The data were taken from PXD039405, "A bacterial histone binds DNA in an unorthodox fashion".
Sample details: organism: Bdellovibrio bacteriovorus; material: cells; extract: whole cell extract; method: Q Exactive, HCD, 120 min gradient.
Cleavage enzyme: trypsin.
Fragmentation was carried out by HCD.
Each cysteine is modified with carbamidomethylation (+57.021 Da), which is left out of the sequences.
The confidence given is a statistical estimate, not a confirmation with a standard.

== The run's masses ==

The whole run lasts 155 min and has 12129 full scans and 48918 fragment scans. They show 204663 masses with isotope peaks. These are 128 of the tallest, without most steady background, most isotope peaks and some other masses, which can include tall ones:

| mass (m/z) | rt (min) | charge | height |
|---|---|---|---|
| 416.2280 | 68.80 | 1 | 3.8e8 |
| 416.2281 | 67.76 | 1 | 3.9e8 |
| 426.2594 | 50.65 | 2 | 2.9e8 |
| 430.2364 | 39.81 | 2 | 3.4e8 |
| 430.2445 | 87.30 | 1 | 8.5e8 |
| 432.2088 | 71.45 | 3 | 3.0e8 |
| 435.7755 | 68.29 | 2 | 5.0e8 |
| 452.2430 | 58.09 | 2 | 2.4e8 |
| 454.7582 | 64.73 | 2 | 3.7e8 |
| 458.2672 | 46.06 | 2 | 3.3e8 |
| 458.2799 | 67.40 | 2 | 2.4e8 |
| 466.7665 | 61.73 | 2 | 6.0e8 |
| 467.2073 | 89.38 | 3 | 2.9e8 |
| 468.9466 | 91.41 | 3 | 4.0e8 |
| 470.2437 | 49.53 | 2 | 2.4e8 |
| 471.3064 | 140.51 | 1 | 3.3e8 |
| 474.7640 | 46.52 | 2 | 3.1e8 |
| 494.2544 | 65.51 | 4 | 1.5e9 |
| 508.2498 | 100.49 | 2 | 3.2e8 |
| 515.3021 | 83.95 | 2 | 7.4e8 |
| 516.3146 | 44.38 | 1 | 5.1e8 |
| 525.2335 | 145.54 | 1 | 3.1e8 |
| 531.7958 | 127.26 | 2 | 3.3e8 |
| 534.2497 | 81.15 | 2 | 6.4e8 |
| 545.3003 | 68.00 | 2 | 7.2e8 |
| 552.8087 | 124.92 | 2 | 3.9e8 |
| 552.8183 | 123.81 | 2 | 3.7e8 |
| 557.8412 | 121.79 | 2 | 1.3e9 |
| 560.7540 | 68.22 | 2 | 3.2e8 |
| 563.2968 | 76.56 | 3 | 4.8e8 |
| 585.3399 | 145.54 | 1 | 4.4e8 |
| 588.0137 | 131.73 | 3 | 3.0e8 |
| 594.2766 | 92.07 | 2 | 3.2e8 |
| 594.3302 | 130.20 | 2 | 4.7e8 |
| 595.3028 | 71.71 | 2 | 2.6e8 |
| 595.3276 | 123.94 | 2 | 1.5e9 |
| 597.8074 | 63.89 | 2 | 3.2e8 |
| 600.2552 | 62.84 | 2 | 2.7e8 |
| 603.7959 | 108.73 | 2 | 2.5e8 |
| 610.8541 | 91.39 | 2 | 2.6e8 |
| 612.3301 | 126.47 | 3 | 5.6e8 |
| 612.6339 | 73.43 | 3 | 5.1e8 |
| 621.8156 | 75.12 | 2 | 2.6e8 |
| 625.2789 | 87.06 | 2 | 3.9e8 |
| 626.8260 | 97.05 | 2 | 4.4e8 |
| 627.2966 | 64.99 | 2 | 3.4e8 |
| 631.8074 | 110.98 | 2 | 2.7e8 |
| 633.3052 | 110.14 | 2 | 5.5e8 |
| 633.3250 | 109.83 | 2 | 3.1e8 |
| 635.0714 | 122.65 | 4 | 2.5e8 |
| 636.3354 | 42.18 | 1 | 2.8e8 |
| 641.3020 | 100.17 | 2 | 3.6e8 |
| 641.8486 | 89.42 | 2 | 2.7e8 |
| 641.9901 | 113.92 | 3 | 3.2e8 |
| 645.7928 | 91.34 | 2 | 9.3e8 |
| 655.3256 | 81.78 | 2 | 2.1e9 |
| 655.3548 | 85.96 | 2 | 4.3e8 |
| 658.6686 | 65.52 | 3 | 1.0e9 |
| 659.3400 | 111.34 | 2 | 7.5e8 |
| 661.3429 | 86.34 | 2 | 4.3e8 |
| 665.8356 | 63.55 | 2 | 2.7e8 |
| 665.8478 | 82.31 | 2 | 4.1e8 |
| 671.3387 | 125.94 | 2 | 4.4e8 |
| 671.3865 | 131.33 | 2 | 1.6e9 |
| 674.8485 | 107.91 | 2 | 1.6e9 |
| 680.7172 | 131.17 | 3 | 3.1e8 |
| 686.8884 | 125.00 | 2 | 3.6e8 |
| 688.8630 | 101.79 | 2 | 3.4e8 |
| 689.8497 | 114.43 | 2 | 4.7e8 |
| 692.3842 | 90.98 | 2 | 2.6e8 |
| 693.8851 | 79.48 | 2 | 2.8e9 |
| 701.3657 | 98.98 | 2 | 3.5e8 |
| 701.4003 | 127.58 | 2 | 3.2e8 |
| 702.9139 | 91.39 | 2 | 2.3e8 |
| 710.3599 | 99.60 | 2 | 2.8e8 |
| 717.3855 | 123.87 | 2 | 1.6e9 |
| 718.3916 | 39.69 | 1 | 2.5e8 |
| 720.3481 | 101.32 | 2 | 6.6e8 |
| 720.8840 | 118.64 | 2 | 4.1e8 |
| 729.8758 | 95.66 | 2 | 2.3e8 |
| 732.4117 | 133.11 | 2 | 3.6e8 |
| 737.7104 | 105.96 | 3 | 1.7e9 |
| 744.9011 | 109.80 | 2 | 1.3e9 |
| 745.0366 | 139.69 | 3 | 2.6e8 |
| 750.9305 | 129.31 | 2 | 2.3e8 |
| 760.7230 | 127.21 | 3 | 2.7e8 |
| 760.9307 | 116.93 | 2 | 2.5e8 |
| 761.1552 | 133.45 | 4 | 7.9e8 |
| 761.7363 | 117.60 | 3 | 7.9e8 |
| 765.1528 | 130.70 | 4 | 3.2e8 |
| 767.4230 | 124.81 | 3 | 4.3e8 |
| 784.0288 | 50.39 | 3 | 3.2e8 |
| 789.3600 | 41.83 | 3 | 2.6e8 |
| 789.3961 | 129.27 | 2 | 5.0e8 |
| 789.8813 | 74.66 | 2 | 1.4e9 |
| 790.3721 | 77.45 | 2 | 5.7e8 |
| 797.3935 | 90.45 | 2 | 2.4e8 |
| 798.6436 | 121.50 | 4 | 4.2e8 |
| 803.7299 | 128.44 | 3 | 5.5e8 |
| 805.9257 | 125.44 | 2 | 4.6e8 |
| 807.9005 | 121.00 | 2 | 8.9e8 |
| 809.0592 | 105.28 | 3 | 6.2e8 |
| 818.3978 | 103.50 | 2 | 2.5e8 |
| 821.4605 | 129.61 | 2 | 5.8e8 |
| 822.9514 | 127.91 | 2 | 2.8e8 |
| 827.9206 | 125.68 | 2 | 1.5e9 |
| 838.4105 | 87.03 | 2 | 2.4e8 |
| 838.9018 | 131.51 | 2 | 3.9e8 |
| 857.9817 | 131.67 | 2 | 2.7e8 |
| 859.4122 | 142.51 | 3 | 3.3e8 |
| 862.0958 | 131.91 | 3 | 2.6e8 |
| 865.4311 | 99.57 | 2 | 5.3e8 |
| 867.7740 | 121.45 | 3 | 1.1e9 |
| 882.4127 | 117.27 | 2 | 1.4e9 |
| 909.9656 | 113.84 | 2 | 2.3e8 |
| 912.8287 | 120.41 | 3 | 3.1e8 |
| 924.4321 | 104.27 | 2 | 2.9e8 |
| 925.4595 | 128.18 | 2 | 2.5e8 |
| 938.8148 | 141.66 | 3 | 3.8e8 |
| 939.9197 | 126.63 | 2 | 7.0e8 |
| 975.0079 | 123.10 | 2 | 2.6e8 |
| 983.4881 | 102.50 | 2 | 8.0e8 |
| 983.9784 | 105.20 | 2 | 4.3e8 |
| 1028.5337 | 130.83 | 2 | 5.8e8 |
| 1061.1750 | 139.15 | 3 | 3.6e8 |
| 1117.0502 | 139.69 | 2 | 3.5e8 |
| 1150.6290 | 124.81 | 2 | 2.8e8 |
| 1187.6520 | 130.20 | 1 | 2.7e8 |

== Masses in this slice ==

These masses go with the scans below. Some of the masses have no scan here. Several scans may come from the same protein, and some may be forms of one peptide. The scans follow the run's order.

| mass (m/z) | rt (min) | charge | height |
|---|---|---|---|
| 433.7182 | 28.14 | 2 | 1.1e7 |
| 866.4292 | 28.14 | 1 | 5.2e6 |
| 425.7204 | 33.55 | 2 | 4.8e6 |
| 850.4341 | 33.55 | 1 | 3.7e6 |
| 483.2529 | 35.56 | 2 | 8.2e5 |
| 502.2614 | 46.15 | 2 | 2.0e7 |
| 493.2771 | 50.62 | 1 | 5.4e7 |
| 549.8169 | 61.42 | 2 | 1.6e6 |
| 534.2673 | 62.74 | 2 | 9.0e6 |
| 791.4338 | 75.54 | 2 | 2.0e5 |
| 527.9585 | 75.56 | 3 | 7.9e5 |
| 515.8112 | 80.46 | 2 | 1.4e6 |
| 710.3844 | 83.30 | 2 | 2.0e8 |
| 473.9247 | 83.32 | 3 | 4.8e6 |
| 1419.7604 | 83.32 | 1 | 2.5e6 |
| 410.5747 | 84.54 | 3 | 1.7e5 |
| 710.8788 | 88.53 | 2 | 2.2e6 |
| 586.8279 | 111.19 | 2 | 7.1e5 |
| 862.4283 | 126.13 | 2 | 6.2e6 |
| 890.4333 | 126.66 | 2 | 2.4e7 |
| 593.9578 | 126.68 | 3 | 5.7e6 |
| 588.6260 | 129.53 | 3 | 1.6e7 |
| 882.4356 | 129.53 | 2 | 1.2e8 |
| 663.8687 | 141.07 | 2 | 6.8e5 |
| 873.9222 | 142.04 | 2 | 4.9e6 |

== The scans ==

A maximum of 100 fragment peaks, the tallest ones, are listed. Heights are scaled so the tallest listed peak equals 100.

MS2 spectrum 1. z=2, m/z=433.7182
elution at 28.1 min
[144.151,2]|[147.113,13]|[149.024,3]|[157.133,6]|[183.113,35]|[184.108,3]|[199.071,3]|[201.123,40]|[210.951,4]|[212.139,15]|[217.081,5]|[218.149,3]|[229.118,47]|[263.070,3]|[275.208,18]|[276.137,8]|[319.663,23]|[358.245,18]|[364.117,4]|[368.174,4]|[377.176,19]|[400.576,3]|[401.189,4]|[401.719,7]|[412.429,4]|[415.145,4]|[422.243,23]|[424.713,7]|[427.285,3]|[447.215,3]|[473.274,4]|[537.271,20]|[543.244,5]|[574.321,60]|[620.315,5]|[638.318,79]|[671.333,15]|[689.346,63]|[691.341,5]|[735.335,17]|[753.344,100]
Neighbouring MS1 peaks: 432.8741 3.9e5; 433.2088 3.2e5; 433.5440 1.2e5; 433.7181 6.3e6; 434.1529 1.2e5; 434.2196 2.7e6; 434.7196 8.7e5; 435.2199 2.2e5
ID: LDTDM[Oxidation]KK - 99%
Source protein: Peptidyl-prolyl cis-trans isomerase (fkpA, Q6MK44)
Annotated peaks:
147.113	y1
199.071	internal DT-H2O
201.123	a2
217.081	internal DT
229.118	b2
263.070	internal DM[Oxidation]
275.208	y2
276.137	internal M[Oxidation]K
319.663	y5++
358.245	y3-CH4SO
364.117	internal TDM[Oxidation]
368.174	y6-H2O++
377.176	y6++
401.719	parent-CH4SO++
422.243	y3
424.713	parent-H2O++
473.274	y4-CH4SO
537.271	y4
574.321	y5-CH4SO
638.318	y5
689.346	y6-CH4SO
735.335	y6-H2O
753.344	y6

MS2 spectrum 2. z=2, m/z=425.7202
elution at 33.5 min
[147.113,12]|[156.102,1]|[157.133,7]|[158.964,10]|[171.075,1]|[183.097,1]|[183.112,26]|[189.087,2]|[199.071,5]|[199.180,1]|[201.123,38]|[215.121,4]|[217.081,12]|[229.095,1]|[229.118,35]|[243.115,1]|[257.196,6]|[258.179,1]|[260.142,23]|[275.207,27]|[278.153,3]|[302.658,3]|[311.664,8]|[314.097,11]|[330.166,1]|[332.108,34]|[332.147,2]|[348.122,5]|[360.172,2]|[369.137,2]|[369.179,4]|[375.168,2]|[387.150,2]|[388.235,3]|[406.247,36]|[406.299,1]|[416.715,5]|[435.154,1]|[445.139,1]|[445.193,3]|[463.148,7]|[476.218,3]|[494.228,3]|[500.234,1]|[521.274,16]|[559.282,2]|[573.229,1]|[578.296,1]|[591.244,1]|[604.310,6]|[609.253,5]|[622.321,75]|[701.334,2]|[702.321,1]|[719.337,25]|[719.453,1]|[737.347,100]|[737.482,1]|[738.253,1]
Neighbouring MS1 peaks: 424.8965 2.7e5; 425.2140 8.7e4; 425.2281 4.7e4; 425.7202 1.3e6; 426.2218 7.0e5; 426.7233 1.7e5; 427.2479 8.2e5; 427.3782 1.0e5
Relative to scan 1, this peptide measures about 16.00 Da lighter. Recurring here: scan 1's b2, y1 and y2. Shifted by that mass, divided by the ion's charge: scan 1's y3 to 406.247, y4 to 521.274, y5 to 622.321, y5++ to 311.664, y6 to 737.347.
ID: LDTDMKK - 99%
Source protein: Peptidyl-prolyl cis-trans isomerase (fkpA, Q6MK44)
Annotated peaks:
147.113	y1
189.087	internal DT-CO
199.071	internal DT-H2O
201.123	a2
217.081	internal DT
229.118	b2
257.196	y2-H2O
258.179	y2-NH3
260.142	internal MK
275.207	y2
302.658	y5-H2O++
311.664	y5++
314.097	internal DTD-H2O
330.166	b3
332.108	internal DTD
348.122	internal TDM
360.172	y6-H2O++
369.179	y6++
375.168	internal DMK
388.235	y3-H2O
406.247	y3
416.715	parent-H2O++
445.193	b4
463.148	internal DTDM
476.218	internal TDMK
521.274	y4
604.310	y5-H2O
622.321	y5
719.337	y6-H2O
737.347	y6

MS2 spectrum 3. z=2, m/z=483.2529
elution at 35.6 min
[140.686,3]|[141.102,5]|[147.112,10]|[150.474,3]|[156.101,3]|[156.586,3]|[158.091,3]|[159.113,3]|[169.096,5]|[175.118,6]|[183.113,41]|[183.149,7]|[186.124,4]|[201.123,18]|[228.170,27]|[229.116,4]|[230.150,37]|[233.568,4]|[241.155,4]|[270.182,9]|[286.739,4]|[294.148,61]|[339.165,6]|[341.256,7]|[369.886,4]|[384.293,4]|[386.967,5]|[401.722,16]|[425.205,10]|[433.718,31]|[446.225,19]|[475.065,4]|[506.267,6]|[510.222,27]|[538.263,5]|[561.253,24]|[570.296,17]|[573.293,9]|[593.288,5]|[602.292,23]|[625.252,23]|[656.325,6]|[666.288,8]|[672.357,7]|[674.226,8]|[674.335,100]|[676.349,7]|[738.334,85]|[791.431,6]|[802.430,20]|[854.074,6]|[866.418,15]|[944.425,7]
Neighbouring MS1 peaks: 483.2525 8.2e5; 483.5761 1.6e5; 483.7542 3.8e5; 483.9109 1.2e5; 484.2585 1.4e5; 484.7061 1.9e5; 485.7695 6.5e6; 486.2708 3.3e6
ID: VKLDTDM[Oxidation]K - 99%
Source protein: Peptidyl-prolyl cis-trans isomerase (fkpA, Q6MK44)
Annotated peaks:
147.112	y1
228.170	b2
230.150	y2-CH4SO
294.148	y2
341.256	b3
425.205	y7-NH3++
433.718	y7++
446.225	y4-CH4SO
510.222	y4
561.253	y5-CH4SO
625.252	y5
672.357	b6
674.335	y6-CH4SO
738.334	y6
802.430	y7-CH4SO
866.418	y7

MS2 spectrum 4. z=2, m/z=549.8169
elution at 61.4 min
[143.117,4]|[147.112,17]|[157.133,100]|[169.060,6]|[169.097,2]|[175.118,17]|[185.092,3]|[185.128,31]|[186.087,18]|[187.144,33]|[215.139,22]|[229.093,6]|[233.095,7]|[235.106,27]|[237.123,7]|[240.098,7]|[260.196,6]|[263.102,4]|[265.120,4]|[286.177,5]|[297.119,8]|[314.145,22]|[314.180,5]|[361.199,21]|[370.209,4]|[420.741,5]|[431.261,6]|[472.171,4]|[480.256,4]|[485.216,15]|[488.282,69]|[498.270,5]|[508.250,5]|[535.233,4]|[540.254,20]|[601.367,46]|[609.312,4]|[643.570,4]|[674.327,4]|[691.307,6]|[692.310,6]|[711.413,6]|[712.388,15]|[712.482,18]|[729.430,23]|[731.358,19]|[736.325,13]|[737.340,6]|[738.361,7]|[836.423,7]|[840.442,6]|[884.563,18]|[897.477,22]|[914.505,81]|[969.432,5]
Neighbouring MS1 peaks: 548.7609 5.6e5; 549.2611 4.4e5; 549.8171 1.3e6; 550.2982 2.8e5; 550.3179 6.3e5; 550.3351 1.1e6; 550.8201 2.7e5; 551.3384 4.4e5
ID: AIGQQIGGNLK - 99%
Source protein: Peptidyl-prolyl cis-trans isomerase (fkpA, Q6MK44)
Annotated peaks:
147.112	y1
157.133	a2
185.128	b2
186.087	internal GQ
229.093	internal GGN
260.196	y2
314.145	internal GQQ
370.209	b4
431.261	y4
480.256	b5-H2O
488.282	y5
498.270	b5
601.367	y6
729.430	y7
897.477	y9-NH3
914.505	y9

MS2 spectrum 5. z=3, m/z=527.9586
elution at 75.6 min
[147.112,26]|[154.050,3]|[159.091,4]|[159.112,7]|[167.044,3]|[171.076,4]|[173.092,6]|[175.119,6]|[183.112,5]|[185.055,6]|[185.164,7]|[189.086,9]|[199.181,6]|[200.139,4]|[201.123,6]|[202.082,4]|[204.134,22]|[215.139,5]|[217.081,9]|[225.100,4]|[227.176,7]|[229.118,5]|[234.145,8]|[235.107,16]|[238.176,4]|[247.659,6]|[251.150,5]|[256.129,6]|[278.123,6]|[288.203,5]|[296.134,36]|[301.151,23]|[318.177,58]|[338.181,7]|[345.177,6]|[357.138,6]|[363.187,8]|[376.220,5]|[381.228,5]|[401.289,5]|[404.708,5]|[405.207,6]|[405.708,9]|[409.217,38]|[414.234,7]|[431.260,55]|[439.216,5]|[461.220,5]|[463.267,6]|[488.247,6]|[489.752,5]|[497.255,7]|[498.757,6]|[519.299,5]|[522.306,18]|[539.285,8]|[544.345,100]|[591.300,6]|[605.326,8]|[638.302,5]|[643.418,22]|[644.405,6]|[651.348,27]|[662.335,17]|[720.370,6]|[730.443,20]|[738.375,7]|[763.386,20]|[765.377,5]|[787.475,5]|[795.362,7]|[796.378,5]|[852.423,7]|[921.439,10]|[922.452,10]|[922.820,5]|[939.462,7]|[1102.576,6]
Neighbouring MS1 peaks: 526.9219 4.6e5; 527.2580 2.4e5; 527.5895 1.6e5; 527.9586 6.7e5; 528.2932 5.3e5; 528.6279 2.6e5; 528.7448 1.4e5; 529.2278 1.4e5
ID: ASHLLESNSVLLNGK - 99%
Source protein: Pseudouridine synthase (rluD, Q6MGX8)
Annotated peaks:
147.112	y1
189.086	internal ES-CO
199.181	internal LL-CO
202.082	internal SN
204.134	y2
217.081	internal ES
225.100	internal SH
227.176	internal LL
251.150	internal HL
278.123	b3-H2O
296.134	b3
301.151	y3-NH3
318.177	y3
338.181	internal SHL
409.217	b4
414.234	y4-NH3
431.260	y4
461.220	b9-H2O++
522.306	b5
544.345	y5
643.418	y6
651.348	b6
720.370	b7-H2O
730.443	y7
738.375	b7
852.423	b8
921.439	b9-H2O
939.462	b9

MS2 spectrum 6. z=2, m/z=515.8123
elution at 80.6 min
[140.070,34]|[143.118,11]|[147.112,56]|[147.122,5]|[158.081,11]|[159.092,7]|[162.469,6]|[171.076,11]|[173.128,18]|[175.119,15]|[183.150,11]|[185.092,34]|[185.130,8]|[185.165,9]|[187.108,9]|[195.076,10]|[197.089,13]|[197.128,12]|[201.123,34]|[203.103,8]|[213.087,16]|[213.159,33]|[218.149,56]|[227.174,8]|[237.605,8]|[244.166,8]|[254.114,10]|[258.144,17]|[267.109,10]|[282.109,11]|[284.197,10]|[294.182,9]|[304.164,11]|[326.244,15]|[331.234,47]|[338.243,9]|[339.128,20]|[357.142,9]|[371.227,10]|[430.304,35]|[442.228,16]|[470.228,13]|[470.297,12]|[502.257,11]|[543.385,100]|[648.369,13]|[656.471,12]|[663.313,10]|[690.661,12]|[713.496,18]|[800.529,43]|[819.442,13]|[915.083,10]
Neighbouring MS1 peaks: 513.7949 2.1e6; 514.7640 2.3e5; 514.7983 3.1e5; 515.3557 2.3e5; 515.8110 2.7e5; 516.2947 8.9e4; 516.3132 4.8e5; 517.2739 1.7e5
ID: ETSGIIVIAK - 99%
Source protein: Pseudouridine synthase (rluD, Q6MGX8)
Annotated peaks:
147.112	y1
185.130	internal IA
185.165	internal IV-CO
201.123	y2-NH3
203.103	a2
213.087	b2-H2O
213.159	internal IV
218.149	y2
227.174	internal II
258.144	internal SGI
284.197	internal GII
326.244	internal IIV
331.234	y3
357.142	b4-H2O
371.227	internal SGII
430.304	y4
470.228	b5-H2O
543.385	y5
656.471	y6
713.496	y7
800.529	y8

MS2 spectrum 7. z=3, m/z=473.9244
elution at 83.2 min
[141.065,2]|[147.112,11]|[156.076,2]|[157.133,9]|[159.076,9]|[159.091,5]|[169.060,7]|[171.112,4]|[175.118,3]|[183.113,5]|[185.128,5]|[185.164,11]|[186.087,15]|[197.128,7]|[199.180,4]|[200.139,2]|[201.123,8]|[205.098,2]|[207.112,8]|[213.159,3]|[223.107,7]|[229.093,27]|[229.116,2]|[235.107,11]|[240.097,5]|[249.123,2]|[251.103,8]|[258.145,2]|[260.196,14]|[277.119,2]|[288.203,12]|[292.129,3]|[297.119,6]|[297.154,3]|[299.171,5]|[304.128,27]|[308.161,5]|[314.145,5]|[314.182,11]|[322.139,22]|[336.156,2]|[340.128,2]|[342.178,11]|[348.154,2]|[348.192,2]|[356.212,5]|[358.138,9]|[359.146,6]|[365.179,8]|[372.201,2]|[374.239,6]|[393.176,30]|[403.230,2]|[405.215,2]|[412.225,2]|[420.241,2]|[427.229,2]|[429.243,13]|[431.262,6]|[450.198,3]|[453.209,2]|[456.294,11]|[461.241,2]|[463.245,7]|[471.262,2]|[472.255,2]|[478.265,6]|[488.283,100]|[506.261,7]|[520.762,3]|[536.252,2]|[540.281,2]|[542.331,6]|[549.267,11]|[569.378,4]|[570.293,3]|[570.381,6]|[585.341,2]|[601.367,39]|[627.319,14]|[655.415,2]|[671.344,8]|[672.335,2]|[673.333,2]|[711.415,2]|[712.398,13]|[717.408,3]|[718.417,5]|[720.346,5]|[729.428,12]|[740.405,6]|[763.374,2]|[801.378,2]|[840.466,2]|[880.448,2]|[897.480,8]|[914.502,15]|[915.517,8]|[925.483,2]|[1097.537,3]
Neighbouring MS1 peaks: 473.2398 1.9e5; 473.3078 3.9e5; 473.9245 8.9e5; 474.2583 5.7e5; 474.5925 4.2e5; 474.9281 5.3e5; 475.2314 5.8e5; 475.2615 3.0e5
Compared with scan 4, this peptide measures about 321.13 Da heavier. The peaks in common include scan 4's y1, y2, y4, y5, y6, y7 and y9. Moved by the same mass: scan 4's b2 to 506.261 (b5 here).
ID: ASYAIGQQIGGNLK - 99%
Source protein: Peptidyl-prolyl cis-trans isomerase (fkpA, Q6MK44)
Annotated peaks:
141.065	b2-H2O
147.112	y1
157.133	internal AI-CO
159.076	b2
171.112	internal IG
185.128	internal AI
186.087	internal GQ
207.112	internal YA-CO
223.107	internal SY-CO
229.093	internal GGN
235.107	internal YA
251.103	internal SY
260.196	y2
299.171	internal IGQ
304.128	b3-H2O
314.145	internal GQQ
322.139	b3
342.178	internal IGGN
348.192	internal YAI
365.179	a4
374.239	y3
393.176	b4
427.229	internal IGQQ
429.243	y8++
431.262	y4
471.262	y5-NH3
478.265	a5
488.283	y5
506.261	b5
601.367	y6
673.333	b7-H2O
712.398	y7-NH3
729.428	y7
801.378	b8-H2O
840.466	y8-NH3
897.480	y9-NH3
914.502	y9
Likely co-fragmented peptide: SGFLIPNAK [z=2] - b3 292.129, b4 405.215, y5 542.331, y6 655.415

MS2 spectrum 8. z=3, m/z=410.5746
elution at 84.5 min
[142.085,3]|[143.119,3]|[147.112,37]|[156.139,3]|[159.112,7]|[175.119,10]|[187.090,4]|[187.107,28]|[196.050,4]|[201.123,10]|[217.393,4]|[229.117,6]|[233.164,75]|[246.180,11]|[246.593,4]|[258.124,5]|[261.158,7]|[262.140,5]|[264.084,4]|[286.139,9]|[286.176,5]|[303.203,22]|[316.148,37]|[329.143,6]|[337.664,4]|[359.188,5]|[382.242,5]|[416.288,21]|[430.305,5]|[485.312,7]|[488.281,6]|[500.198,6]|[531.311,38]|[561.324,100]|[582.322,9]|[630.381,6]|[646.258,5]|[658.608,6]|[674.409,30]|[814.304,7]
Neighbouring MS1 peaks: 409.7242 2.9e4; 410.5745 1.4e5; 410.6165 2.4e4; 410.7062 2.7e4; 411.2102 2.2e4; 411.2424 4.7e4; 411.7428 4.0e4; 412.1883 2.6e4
ID: no reliable match

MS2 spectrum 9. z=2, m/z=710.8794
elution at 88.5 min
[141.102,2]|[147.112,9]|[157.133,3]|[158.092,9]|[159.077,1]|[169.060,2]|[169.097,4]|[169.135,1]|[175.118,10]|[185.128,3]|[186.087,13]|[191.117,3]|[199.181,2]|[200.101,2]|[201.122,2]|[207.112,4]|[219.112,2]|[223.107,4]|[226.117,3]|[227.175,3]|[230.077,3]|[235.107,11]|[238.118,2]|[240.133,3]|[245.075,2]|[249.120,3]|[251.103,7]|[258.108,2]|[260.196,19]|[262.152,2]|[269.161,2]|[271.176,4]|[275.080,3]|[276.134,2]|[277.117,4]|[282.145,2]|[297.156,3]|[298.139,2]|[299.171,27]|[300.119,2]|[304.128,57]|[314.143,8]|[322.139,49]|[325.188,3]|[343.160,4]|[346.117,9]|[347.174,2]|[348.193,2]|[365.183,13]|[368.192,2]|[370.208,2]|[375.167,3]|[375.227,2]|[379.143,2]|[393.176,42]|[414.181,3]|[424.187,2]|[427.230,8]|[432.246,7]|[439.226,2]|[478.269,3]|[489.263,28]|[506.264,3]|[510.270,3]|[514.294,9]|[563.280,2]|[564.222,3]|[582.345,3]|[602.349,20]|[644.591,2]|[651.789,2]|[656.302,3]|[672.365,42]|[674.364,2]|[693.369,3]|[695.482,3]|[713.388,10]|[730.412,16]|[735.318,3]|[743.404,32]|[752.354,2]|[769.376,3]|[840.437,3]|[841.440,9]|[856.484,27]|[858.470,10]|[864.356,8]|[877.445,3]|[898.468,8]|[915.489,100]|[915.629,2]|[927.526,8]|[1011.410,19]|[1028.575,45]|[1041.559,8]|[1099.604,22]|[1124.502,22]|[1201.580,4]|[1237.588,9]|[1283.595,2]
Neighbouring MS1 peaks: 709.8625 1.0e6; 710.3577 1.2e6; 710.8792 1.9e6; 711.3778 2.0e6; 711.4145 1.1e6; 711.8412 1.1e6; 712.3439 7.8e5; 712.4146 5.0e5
Relative to scan 7, the neutral mass is about 0.99 Da heavier. The peaks in common include scan 7's b2, b3, b4, b5, y1 and y2. Shifted by that mass: that scan's y3 to 375.227, y4 to 432.246, y5 to 489.263, y6 to 602.349, y7 to 730.412.
ID: ASYAIGQQIGGN[Deamidated]LK - 90%
Source protein: Peptidyl-prolyl cis-trans isomerase (fkpA, Q6MK44)
Annotated peaks:
147.112	y1
157.133	internal AI-CO
158.092	internal GQ-CO
159.077	b2
185.128	internal AI
186.087	internal GQ
207.112	internal YA-CO
223.107	internal SY-CO
230.077	internal GGN[Deamidated]
235.107	internal YA
251.103	internal SY
260.196	y2
299.171	internal IGQ
304.128	b3-H2O
314.143	internal GQQ
322.139	b3
343.160	internal IGGN[Deamidated]
348.193	internal YAI
365.183	a4
370.208	internal QQI
375.167	b4-H2O
375.227	y3
393.176	b4
427.230	internal IGQQ
432.246	y4
478.269	a5
489.263	y5
506.264	b5
563.280	b6
602.349	y6
713.388	y7-NH3
730.412	y7
841.440	y8-NH3
858.470	y8
898.468	y9-NH3
915.489	y9
1028.575	y10
1099.604	y11

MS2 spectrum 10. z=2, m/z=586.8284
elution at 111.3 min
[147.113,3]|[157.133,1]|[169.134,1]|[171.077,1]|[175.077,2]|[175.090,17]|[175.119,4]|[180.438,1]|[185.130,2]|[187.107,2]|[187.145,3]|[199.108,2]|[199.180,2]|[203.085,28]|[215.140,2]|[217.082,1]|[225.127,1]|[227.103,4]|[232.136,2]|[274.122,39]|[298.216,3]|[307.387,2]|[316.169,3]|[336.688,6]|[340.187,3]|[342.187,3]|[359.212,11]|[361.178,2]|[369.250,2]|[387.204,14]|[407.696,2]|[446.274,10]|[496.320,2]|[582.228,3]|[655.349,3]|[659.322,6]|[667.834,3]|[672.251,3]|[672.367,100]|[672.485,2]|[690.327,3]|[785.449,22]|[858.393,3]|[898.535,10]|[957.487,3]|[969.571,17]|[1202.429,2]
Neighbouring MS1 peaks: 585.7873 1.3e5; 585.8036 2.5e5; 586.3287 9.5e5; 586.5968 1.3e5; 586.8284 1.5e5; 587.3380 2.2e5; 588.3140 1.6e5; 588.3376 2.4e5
ID: AMALIPEIGTR picked at isotope +1 - 99%
Source protein: Pseudouridine synthase (rluD, Q6MGX8)
Annotated peaks:
157.133	internal AL-CO
175.090	a2
175.119	y1
185.130	internal AL
199.108	internal PE-CO
203.085	b2
227.103	internal PE
274.122	b3
316.169	internal MAL
336.688	y6++
340.187	internal IPE
359.212	a4
387.204	b4
446.274	y4
672.367	y6
785.449	y7
898.535	y8
969.571	y9

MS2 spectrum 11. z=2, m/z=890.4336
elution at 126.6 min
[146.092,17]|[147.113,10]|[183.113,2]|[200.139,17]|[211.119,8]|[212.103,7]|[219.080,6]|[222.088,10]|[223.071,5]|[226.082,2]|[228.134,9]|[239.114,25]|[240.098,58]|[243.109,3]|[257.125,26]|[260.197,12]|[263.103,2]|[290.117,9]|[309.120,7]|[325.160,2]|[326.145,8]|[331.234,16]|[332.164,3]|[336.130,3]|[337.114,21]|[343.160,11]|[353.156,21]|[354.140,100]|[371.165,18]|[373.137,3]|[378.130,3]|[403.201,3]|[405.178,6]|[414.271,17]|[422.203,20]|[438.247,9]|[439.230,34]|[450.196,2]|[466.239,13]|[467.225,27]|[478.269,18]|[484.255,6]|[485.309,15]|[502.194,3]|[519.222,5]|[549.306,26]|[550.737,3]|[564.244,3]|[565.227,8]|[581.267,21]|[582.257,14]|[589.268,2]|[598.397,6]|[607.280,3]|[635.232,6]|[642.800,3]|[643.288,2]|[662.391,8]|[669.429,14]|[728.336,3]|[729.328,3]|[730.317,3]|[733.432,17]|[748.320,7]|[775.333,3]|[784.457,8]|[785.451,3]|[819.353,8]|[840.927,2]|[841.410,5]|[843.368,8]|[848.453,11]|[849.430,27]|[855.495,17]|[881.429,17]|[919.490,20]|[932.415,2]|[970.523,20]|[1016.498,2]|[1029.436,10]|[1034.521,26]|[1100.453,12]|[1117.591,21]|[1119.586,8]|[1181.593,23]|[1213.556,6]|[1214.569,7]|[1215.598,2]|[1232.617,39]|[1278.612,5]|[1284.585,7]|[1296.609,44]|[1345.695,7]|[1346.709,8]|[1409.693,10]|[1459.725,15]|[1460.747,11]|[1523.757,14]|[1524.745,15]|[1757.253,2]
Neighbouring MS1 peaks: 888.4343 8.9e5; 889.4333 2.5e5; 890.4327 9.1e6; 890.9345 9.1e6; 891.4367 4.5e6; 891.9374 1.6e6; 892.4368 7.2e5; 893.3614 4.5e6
ID: QQNIDFDADALAM[Oxidation]ALK - 99%
Source protein: Peptidyl-prolyl cis-trans isomerase (fkpA, Q6MK44)
Annotated peaks:
147.113	y1
200.139	internal NI-CO
219.080	internal AM[Oxidation]
228.134	internal NI
239.114	b2-H2O
240.098	b2-NH3
243.109	internal QN
257.125	b2
260.197	y2
263.103	internal DF
290.117	internal AM[Oxidation]A
331.234	y3
332.164	internal LAM[Oxidation]
343.160	internal NID
353.156	b3-H2O
354.140	b3-NH3
371.165	b3
373.137	internal DADA
378.130	internal DFD
403.201	internal ALAM[Oxidation]
414.271	y4-CH4SO
466.239	b4-H2O
467.225	b4-NH3
478.269	y4
484.255	b4
485.309	y5-CH4SO
549.306	y5
581.267	b5-H2O
582.257	b5-NH3
598.397	y6-CH4SO
662.391	y6
669.429	y7-CH4SO
728.336	b6-H2O
729.328	b6-NH3
733.432	y7
784.457	y8-CH4SO
843.368	b7-H2O
848.453	y8
855.495	y9-CH4SO
881.429	parent-H2O++
919.490	y9
932.415	b8
970.523	y10-CH4SO
1016.498	y10-H2O
1029.436	b9-H2O
1034.521	y10
1100.453	b10-H2O
1117.591	y11-CH4SO
1181.593	y11
1213.556	b11-H2O
1214.569	b11-H2O 13C
1232.617	y12-CH4SO
1278.612	y12-H2O
1284.585	b12-H2O
1296.609	y12
1345.695	y13-CH4SO
1346.709	y13-CH4SO 13C
1409.693	y13
1523.757	y14

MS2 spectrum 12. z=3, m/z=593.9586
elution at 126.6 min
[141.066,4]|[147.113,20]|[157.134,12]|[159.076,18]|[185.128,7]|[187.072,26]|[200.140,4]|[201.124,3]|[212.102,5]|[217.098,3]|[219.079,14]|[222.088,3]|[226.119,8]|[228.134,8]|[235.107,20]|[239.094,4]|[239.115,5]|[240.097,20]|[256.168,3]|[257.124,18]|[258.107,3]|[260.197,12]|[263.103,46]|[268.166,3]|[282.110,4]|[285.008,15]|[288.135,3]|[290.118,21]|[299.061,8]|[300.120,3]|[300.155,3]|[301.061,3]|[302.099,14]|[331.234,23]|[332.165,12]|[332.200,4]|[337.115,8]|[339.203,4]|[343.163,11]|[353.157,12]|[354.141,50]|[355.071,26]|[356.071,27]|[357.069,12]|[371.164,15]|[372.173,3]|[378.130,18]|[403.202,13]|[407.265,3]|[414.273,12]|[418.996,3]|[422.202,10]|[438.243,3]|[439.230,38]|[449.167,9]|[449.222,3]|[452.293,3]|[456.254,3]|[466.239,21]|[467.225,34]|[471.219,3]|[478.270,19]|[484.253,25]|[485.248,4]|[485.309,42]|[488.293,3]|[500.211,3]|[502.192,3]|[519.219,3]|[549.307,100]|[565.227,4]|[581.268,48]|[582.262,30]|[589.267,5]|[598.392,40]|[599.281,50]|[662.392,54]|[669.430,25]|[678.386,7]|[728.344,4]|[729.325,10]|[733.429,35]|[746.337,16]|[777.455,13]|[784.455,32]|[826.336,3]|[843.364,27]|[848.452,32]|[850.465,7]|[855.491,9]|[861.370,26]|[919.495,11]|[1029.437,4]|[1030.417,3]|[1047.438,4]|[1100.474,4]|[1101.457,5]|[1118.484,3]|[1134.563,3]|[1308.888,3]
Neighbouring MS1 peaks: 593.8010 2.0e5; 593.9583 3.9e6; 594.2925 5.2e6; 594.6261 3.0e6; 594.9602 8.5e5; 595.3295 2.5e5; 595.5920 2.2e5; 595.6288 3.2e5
Same neutral mass as scan 11, in a different charge state and at about the same time. Shared peaks include that scan's y2, y3, y4, y5, y6, y7, y8 and y9.
ID: QQNIDFDADALAM[Oxidation]ALK - 99%
Source protein: Peptidyl-prolyl cis-trans isomerase (fkpA, Q6MK44)
Annotated peaks:
147.113	y1
157.134	internal AL-CO
159.076	internal DA-CO
185.128	internal AL
187.072	internal DA
200.140	internal NI-CO
219.079	internal AM[Oxidation]
228.134	internal NI
235.107	internal DF-CO
239.115	b2-H2O
240.097	b2-NH3
256.168	internal ALA
257.124	b2
258.107	internal ADA
260.197	y2
263.103	internal DF
290.118	internal AM[Oxidation]A
300.155	internal DAL
302.099	internal DAD
331.234	y3
332.165	internal LAM[Oxidation]
343.163	internal NID
353.157	b3-H2O
354.141	b3-NH3
371.164	b3
378.130	internal DFD
403.202	internal ALAM[Oxidation]
414.273	y4-CH4SO
449.167	internal DFDA
456.254	a4
466.239	b4-H2O
467.225	b4-NH3
471.219	internal QNID
478.270	y4
484.253	b4
485.309	y5-CH4SO
549.307	y5
581.268	b5-H2O
598.392	y6-CH4SO
599.281	b5
662.392	y6
669.430	y7-CH4SO
729.325	b6-NH3
733.429	y7
784.455	y8-CH4SO
843.364	b7-H2O
848.452	y8
855.491	y9-CH4SO
861.370	b7
919.495	y9
1029.437	b9-H2O
1030.417	b9-NH3
1047.438	b9
1100.474	b10-H2O
1101.457	b10-NH3
1118.484	b10

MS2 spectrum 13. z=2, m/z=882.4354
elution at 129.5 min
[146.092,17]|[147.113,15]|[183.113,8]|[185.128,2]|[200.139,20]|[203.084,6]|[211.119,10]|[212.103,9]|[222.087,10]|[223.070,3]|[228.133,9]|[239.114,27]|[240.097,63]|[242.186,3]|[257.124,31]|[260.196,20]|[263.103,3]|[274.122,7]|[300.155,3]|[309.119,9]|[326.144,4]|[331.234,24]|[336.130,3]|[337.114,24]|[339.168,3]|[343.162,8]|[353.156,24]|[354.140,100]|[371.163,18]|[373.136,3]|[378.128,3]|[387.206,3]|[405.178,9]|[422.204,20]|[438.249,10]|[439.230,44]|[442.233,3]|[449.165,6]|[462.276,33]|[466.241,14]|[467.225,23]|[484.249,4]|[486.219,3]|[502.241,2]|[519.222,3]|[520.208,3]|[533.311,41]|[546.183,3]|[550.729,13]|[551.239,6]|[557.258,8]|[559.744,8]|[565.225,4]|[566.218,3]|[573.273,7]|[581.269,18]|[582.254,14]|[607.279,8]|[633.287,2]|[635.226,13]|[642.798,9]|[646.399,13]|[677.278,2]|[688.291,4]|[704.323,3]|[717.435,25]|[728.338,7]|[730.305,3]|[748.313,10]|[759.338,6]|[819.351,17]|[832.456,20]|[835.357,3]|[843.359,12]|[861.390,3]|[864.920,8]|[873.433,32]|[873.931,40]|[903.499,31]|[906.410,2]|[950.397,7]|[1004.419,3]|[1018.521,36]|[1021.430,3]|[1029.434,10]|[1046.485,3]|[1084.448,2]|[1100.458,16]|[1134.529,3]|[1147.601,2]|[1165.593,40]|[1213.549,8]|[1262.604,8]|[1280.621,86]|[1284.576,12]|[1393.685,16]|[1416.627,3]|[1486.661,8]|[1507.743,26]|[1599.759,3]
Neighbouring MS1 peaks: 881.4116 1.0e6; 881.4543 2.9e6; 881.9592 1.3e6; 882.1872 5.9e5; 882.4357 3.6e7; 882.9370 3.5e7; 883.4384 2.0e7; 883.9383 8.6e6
Against scan 11, this peptide measures about 16.00 Da lighter. Recurring here: that scan's b2, b3, b4, y1, y2 and y3. Shifted by that mass: scan 11's y4 to 462.276, y5 to 533.311, y6 to 646.399, y7 to 717.435, y8 to 832.456.
ID: QQNIDFDADALAMALK - 99%
Source protein: Peptidyl-prolyl cis-trans isomerase (fkpA, Q6MK44)
Annotated peaks:
147.113	y1
185.128	internal AL
200.139	internal NI-CO
203.084	internal AM
228.133	internal NI
239.114	b2-H2O
240.097	b2-NH3
242.186	y2-H2O
257.124	b2
260.196	y2
263.103	internal DF
274.122	internal AMA
300.155	internal DAL
331.234	y3
343.162	internal NID
353.156	b3-H2O
354.140	b3-NH3
371.163	b3
373.136	internal DADA
378.128	internal DFD
387.206	internal ALAM
449.165	internal DFDA
462.276	y4
466.241	b4-H2O
467.225	b4-NH3
484.249	b4
533.311	y5
581.269	b5-H2O
582.254	b5-NH3
646.399	y6
717.435	y7
728.338	b6-H2O
832.456	y8
843.359	b7-H2O
873.433	parent-H2O++
873.931	parent-NH3++
903.499	y9
1018.521	y10
1029.434	b9-H2O
1100.458	b10-H2O
1165.593	y11
1213.549	b11-H2O
1262.604	y12-H2O
1280.621	y12
1284.576	b12-H2O
1393.685	y13
1416.627	b13-NH3
1486.661	b14-H2O
1507.743	y14
1599.759	b15-H2O

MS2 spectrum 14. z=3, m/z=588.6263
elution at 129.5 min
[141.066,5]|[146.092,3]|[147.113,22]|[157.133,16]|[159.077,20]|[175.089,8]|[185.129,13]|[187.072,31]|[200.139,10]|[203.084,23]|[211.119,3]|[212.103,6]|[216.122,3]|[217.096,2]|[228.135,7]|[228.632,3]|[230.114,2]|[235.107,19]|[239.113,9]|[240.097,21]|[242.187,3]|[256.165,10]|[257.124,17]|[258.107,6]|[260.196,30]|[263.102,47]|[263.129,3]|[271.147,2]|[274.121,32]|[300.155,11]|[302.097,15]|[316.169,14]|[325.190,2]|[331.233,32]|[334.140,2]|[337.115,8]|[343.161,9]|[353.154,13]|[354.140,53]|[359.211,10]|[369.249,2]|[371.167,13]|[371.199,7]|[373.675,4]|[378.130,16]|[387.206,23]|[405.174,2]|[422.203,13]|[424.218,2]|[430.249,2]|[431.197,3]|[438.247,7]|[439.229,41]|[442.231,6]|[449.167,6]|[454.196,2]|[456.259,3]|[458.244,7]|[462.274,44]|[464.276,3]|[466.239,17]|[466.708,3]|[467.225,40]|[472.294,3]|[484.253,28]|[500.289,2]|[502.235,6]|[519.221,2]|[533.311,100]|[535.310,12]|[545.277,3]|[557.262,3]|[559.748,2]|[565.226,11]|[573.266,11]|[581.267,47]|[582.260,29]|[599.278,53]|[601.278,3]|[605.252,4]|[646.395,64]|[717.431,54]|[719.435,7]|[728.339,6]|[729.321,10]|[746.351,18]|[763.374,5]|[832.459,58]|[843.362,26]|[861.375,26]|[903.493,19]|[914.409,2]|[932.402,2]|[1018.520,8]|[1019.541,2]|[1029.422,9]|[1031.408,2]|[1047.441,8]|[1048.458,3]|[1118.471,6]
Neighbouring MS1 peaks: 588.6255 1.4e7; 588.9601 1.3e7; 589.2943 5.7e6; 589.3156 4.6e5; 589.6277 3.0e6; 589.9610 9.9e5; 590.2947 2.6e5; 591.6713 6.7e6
Same neutral mass as scan 13, at another charge and at about the same time. Shared peaks include that scan's y3, y4, y5, y6, y7, y8, y9 and y10.
ID: QQNIDFDADALAMALK - 99%
Source protein: Peptidyl-prolyl cis-trans isomerase (fkpA, Q6MK44)
Annotated peaks:
147.113	y1
157.133	internal AL-CO
159.077	internal DA-CO
175.089	internal AM-CO
185.129	internal AL
187.072	internal DA
200.139	internal NI-CO
203.084	internal AM
228.135	internal NI
235.107	internal DF-CO
239.113	b2-H2O
240.097	b2-NH3
242.187	y2-H2O
256.165	internal ALA
257.124	b2
258.107	internal ADA
260.196	y2
263.102	internal DF
274.121	internal AMA
300.155	internal DAL
302.097	internal DAD
316.169	internal LAM
331.233	y3
334.140	internal FDA
343.161	internal NID
353.154	b3-H2O
354.140	b3-NH3
371.167	b3
378.130	internal DFD
387.206	internal ALAM
449.167	internal DFDA
456.259	a4
462.274	y4
466.239	b4-H2O
467.225	b4-NH3
484.253	b4
533.311	y5
581.267	b5-H2O
599.278	b5
646.395	y6
717.431	y7
728.339	b6-H2O
729.321	b6-NH3
746.351	b6
832.459	y8
843.362	b7-H2O
861.375	b7
903.493	y9
932.402	b8
1018.520	y10
1029.422	b9-H2O
1047.441	b9
1118.471	b10

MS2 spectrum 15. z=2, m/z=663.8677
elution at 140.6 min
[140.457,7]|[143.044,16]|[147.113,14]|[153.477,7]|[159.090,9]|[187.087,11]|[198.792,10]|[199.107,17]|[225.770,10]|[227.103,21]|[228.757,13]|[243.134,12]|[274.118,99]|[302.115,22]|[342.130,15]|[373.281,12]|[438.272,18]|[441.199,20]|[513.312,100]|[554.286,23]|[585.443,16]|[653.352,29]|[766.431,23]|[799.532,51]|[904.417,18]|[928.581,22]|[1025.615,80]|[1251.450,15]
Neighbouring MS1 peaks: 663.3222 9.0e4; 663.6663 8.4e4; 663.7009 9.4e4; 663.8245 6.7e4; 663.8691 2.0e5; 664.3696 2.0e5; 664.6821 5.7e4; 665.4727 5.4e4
ID: DWPEDVLVLIK - 99%
Source protein: Pseudouridine synthase (rluD, Q6MGX8)
Annotated peaks:
147.113	y1
159.090	immonium W
199.107	internal PE-CO
227.103	internal PE
274.118	a2
302.115	b2
342.130	internal PED
373.281	y3
441.199	internal PEDV
513.312	y9++
554.286	internal PEDVL
585.443	y5
653.352	internal PEDVLV
799.532	y7
928.581	y8
1025.615	y9

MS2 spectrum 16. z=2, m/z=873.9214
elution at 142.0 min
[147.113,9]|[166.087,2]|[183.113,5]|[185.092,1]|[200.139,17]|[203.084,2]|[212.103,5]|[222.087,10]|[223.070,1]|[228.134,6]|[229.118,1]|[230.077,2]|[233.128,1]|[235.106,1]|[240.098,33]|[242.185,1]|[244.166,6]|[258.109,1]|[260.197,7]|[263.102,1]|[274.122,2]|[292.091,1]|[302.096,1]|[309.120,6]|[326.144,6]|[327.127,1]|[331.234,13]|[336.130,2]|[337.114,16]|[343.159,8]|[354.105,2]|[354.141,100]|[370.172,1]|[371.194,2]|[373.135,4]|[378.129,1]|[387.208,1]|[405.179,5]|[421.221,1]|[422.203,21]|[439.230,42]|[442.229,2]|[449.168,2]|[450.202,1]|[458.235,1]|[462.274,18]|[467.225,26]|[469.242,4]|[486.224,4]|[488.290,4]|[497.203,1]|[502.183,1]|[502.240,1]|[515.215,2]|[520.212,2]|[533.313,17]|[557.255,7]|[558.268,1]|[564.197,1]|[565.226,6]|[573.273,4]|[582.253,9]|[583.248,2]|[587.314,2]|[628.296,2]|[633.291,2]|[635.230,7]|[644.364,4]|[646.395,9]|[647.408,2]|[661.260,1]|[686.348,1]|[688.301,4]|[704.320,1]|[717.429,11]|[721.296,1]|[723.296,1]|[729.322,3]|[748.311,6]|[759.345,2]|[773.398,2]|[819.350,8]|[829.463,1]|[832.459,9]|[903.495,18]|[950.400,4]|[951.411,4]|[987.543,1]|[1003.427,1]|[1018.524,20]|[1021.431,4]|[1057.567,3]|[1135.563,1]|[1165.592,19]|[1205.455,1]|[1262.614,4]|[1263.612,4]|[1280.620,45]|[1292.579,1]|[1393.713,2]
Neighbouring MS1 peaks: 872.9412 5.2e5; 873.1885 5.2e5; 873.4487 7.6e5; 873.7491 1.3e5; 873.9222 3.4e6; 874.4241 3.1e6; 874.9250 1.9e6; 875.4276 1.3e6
Against scan 13, the neutral mass is about 17.03 Da lighter. The peaks in common include scan 13's y6, y7, y8, y9, y10, y11, y12 and y13. Moved by the same mass: scan 13's b2 to 240.098, b3 to 354.141, b4 to 467.225.
ID: [Gln->pyro-Glu]-QQNIDFDADALAMALK - 99%
Source protein: Peptidyl-prolyl cis-trans isomerase (fkpA, Q6MK44)
Annotated peaks:
147.113	y1
200.139	internal NI-CO
203.084	internal AM
212.103	a2
222.087	b2-H2O
223.070	b2-NH3
228.134	internal NI
229.118	internal ID
235.106	internal DF-CO
240.098	b2
242.185	y2-H2O
258.109	internal ADA
260.197	y2
263.102	internal DF
274.122	internal AMA
302.096	internal DAD
326.144	a3
331.234	y3
336.130	b3-H2O
337.114	b3-NH3
343.159	internal NID
354.141	b3
371.194	internal ADAL
373.135	internal DADA
378.129	internal DFD
387.208	internal ALAM
439.230	a4
449.168	internal DFDA
450.202	b4-NH3
462.274	y4
467.225	b4
533.313	y5
565.226	b5-NH3
582.253	b5
646.395	y6
717.429	y7
729.322	b6
832.459	y8
903.495	y9
1018.524	y10
1165.592	y11
1262.614	y12-H2O
1263.612	y12-H2O 13C
1280.620	y12
1393.713	y13

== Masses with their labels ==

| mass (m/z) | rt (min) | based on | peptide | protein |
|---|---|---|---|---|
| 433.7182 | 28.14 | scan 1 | LDTDM[Oxidation]KK | fkpA |
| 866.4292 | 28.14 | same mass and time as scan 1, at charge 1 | LDTDM[Oxidation]KK | fkpA |
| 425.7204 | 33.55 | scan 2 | LDTDMKK | fkpA |
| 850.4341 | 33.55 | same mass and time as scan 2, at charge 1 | LDTDMKK | fkpA |
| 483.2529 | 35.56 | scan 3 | VKLDTDM[Oxidation]K | fkpA |
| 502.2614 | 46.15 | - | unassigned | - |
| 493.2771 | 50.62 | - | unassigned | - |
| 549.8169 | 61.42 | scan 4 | AIGQQIGGNLK | fkpA |
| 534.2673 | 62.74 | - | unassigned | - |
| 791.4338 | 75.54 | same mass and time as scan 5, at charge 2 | ASHLLESNSVLLNGK | rluD |
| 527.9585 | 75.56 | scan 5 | ASHLLESNSVLLNGK | rluD |
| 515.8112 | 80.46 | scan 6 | ETSGIIVIAK | rluD |
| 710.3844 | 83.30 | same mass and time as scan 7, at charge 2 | ASYAIGQQIGGNLK | fkpA |
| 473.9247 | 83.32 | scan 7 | ASYAIGQQIGGNLK | fkpA |
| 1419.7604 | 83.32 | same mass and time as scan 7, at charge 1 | ASYAIGQQIGGNLK | fkpA |
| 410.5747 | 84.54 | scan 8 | unassigned | - |
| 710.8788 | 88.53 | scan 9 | ASYAIGQQIGGN[Deamidated]LK | fkpA |
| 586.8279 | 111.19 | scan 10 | AMALIPEIGTR picked at isotope +1 | rluD |
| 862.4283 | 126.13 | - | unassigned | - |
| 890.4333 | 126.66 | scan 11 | QQNIDFDADALAM[Oxidation]ALK | fkpA |
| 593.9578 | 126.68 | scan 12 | QQNIDFDADALAM[Oxidation]ALK | fkpA |
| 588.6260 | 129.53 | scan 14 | QQNIDFDADALAMALK | fkpA |
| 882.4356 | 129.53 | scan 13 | QQNIDFDADALAMALK | fkpA |
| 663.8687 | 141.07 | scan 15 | DWPEDVLVLIK | rluD |
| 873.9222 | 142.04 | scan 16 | [Gln->pyro-Glu]-QQNIDFDADALAMALK | fkpA |

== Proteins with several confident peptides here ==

- Scans 1, 2, 3, 4, 7, 9, 11, 12, 13, 14 and 16: 5 peptides of Peptidyl-prolyl cis-trans isomerase (fkpA, Q6MK44). These scans cover residues 24-62 of its 231 residues.
- Scans 5, 6, 10 and 15: 4 peptides of Pseudouridine synthase (rluD, Q6MGX8). These scans cover residues 9-19, 22-36, 129-138 and 304-314 of its 319 residues.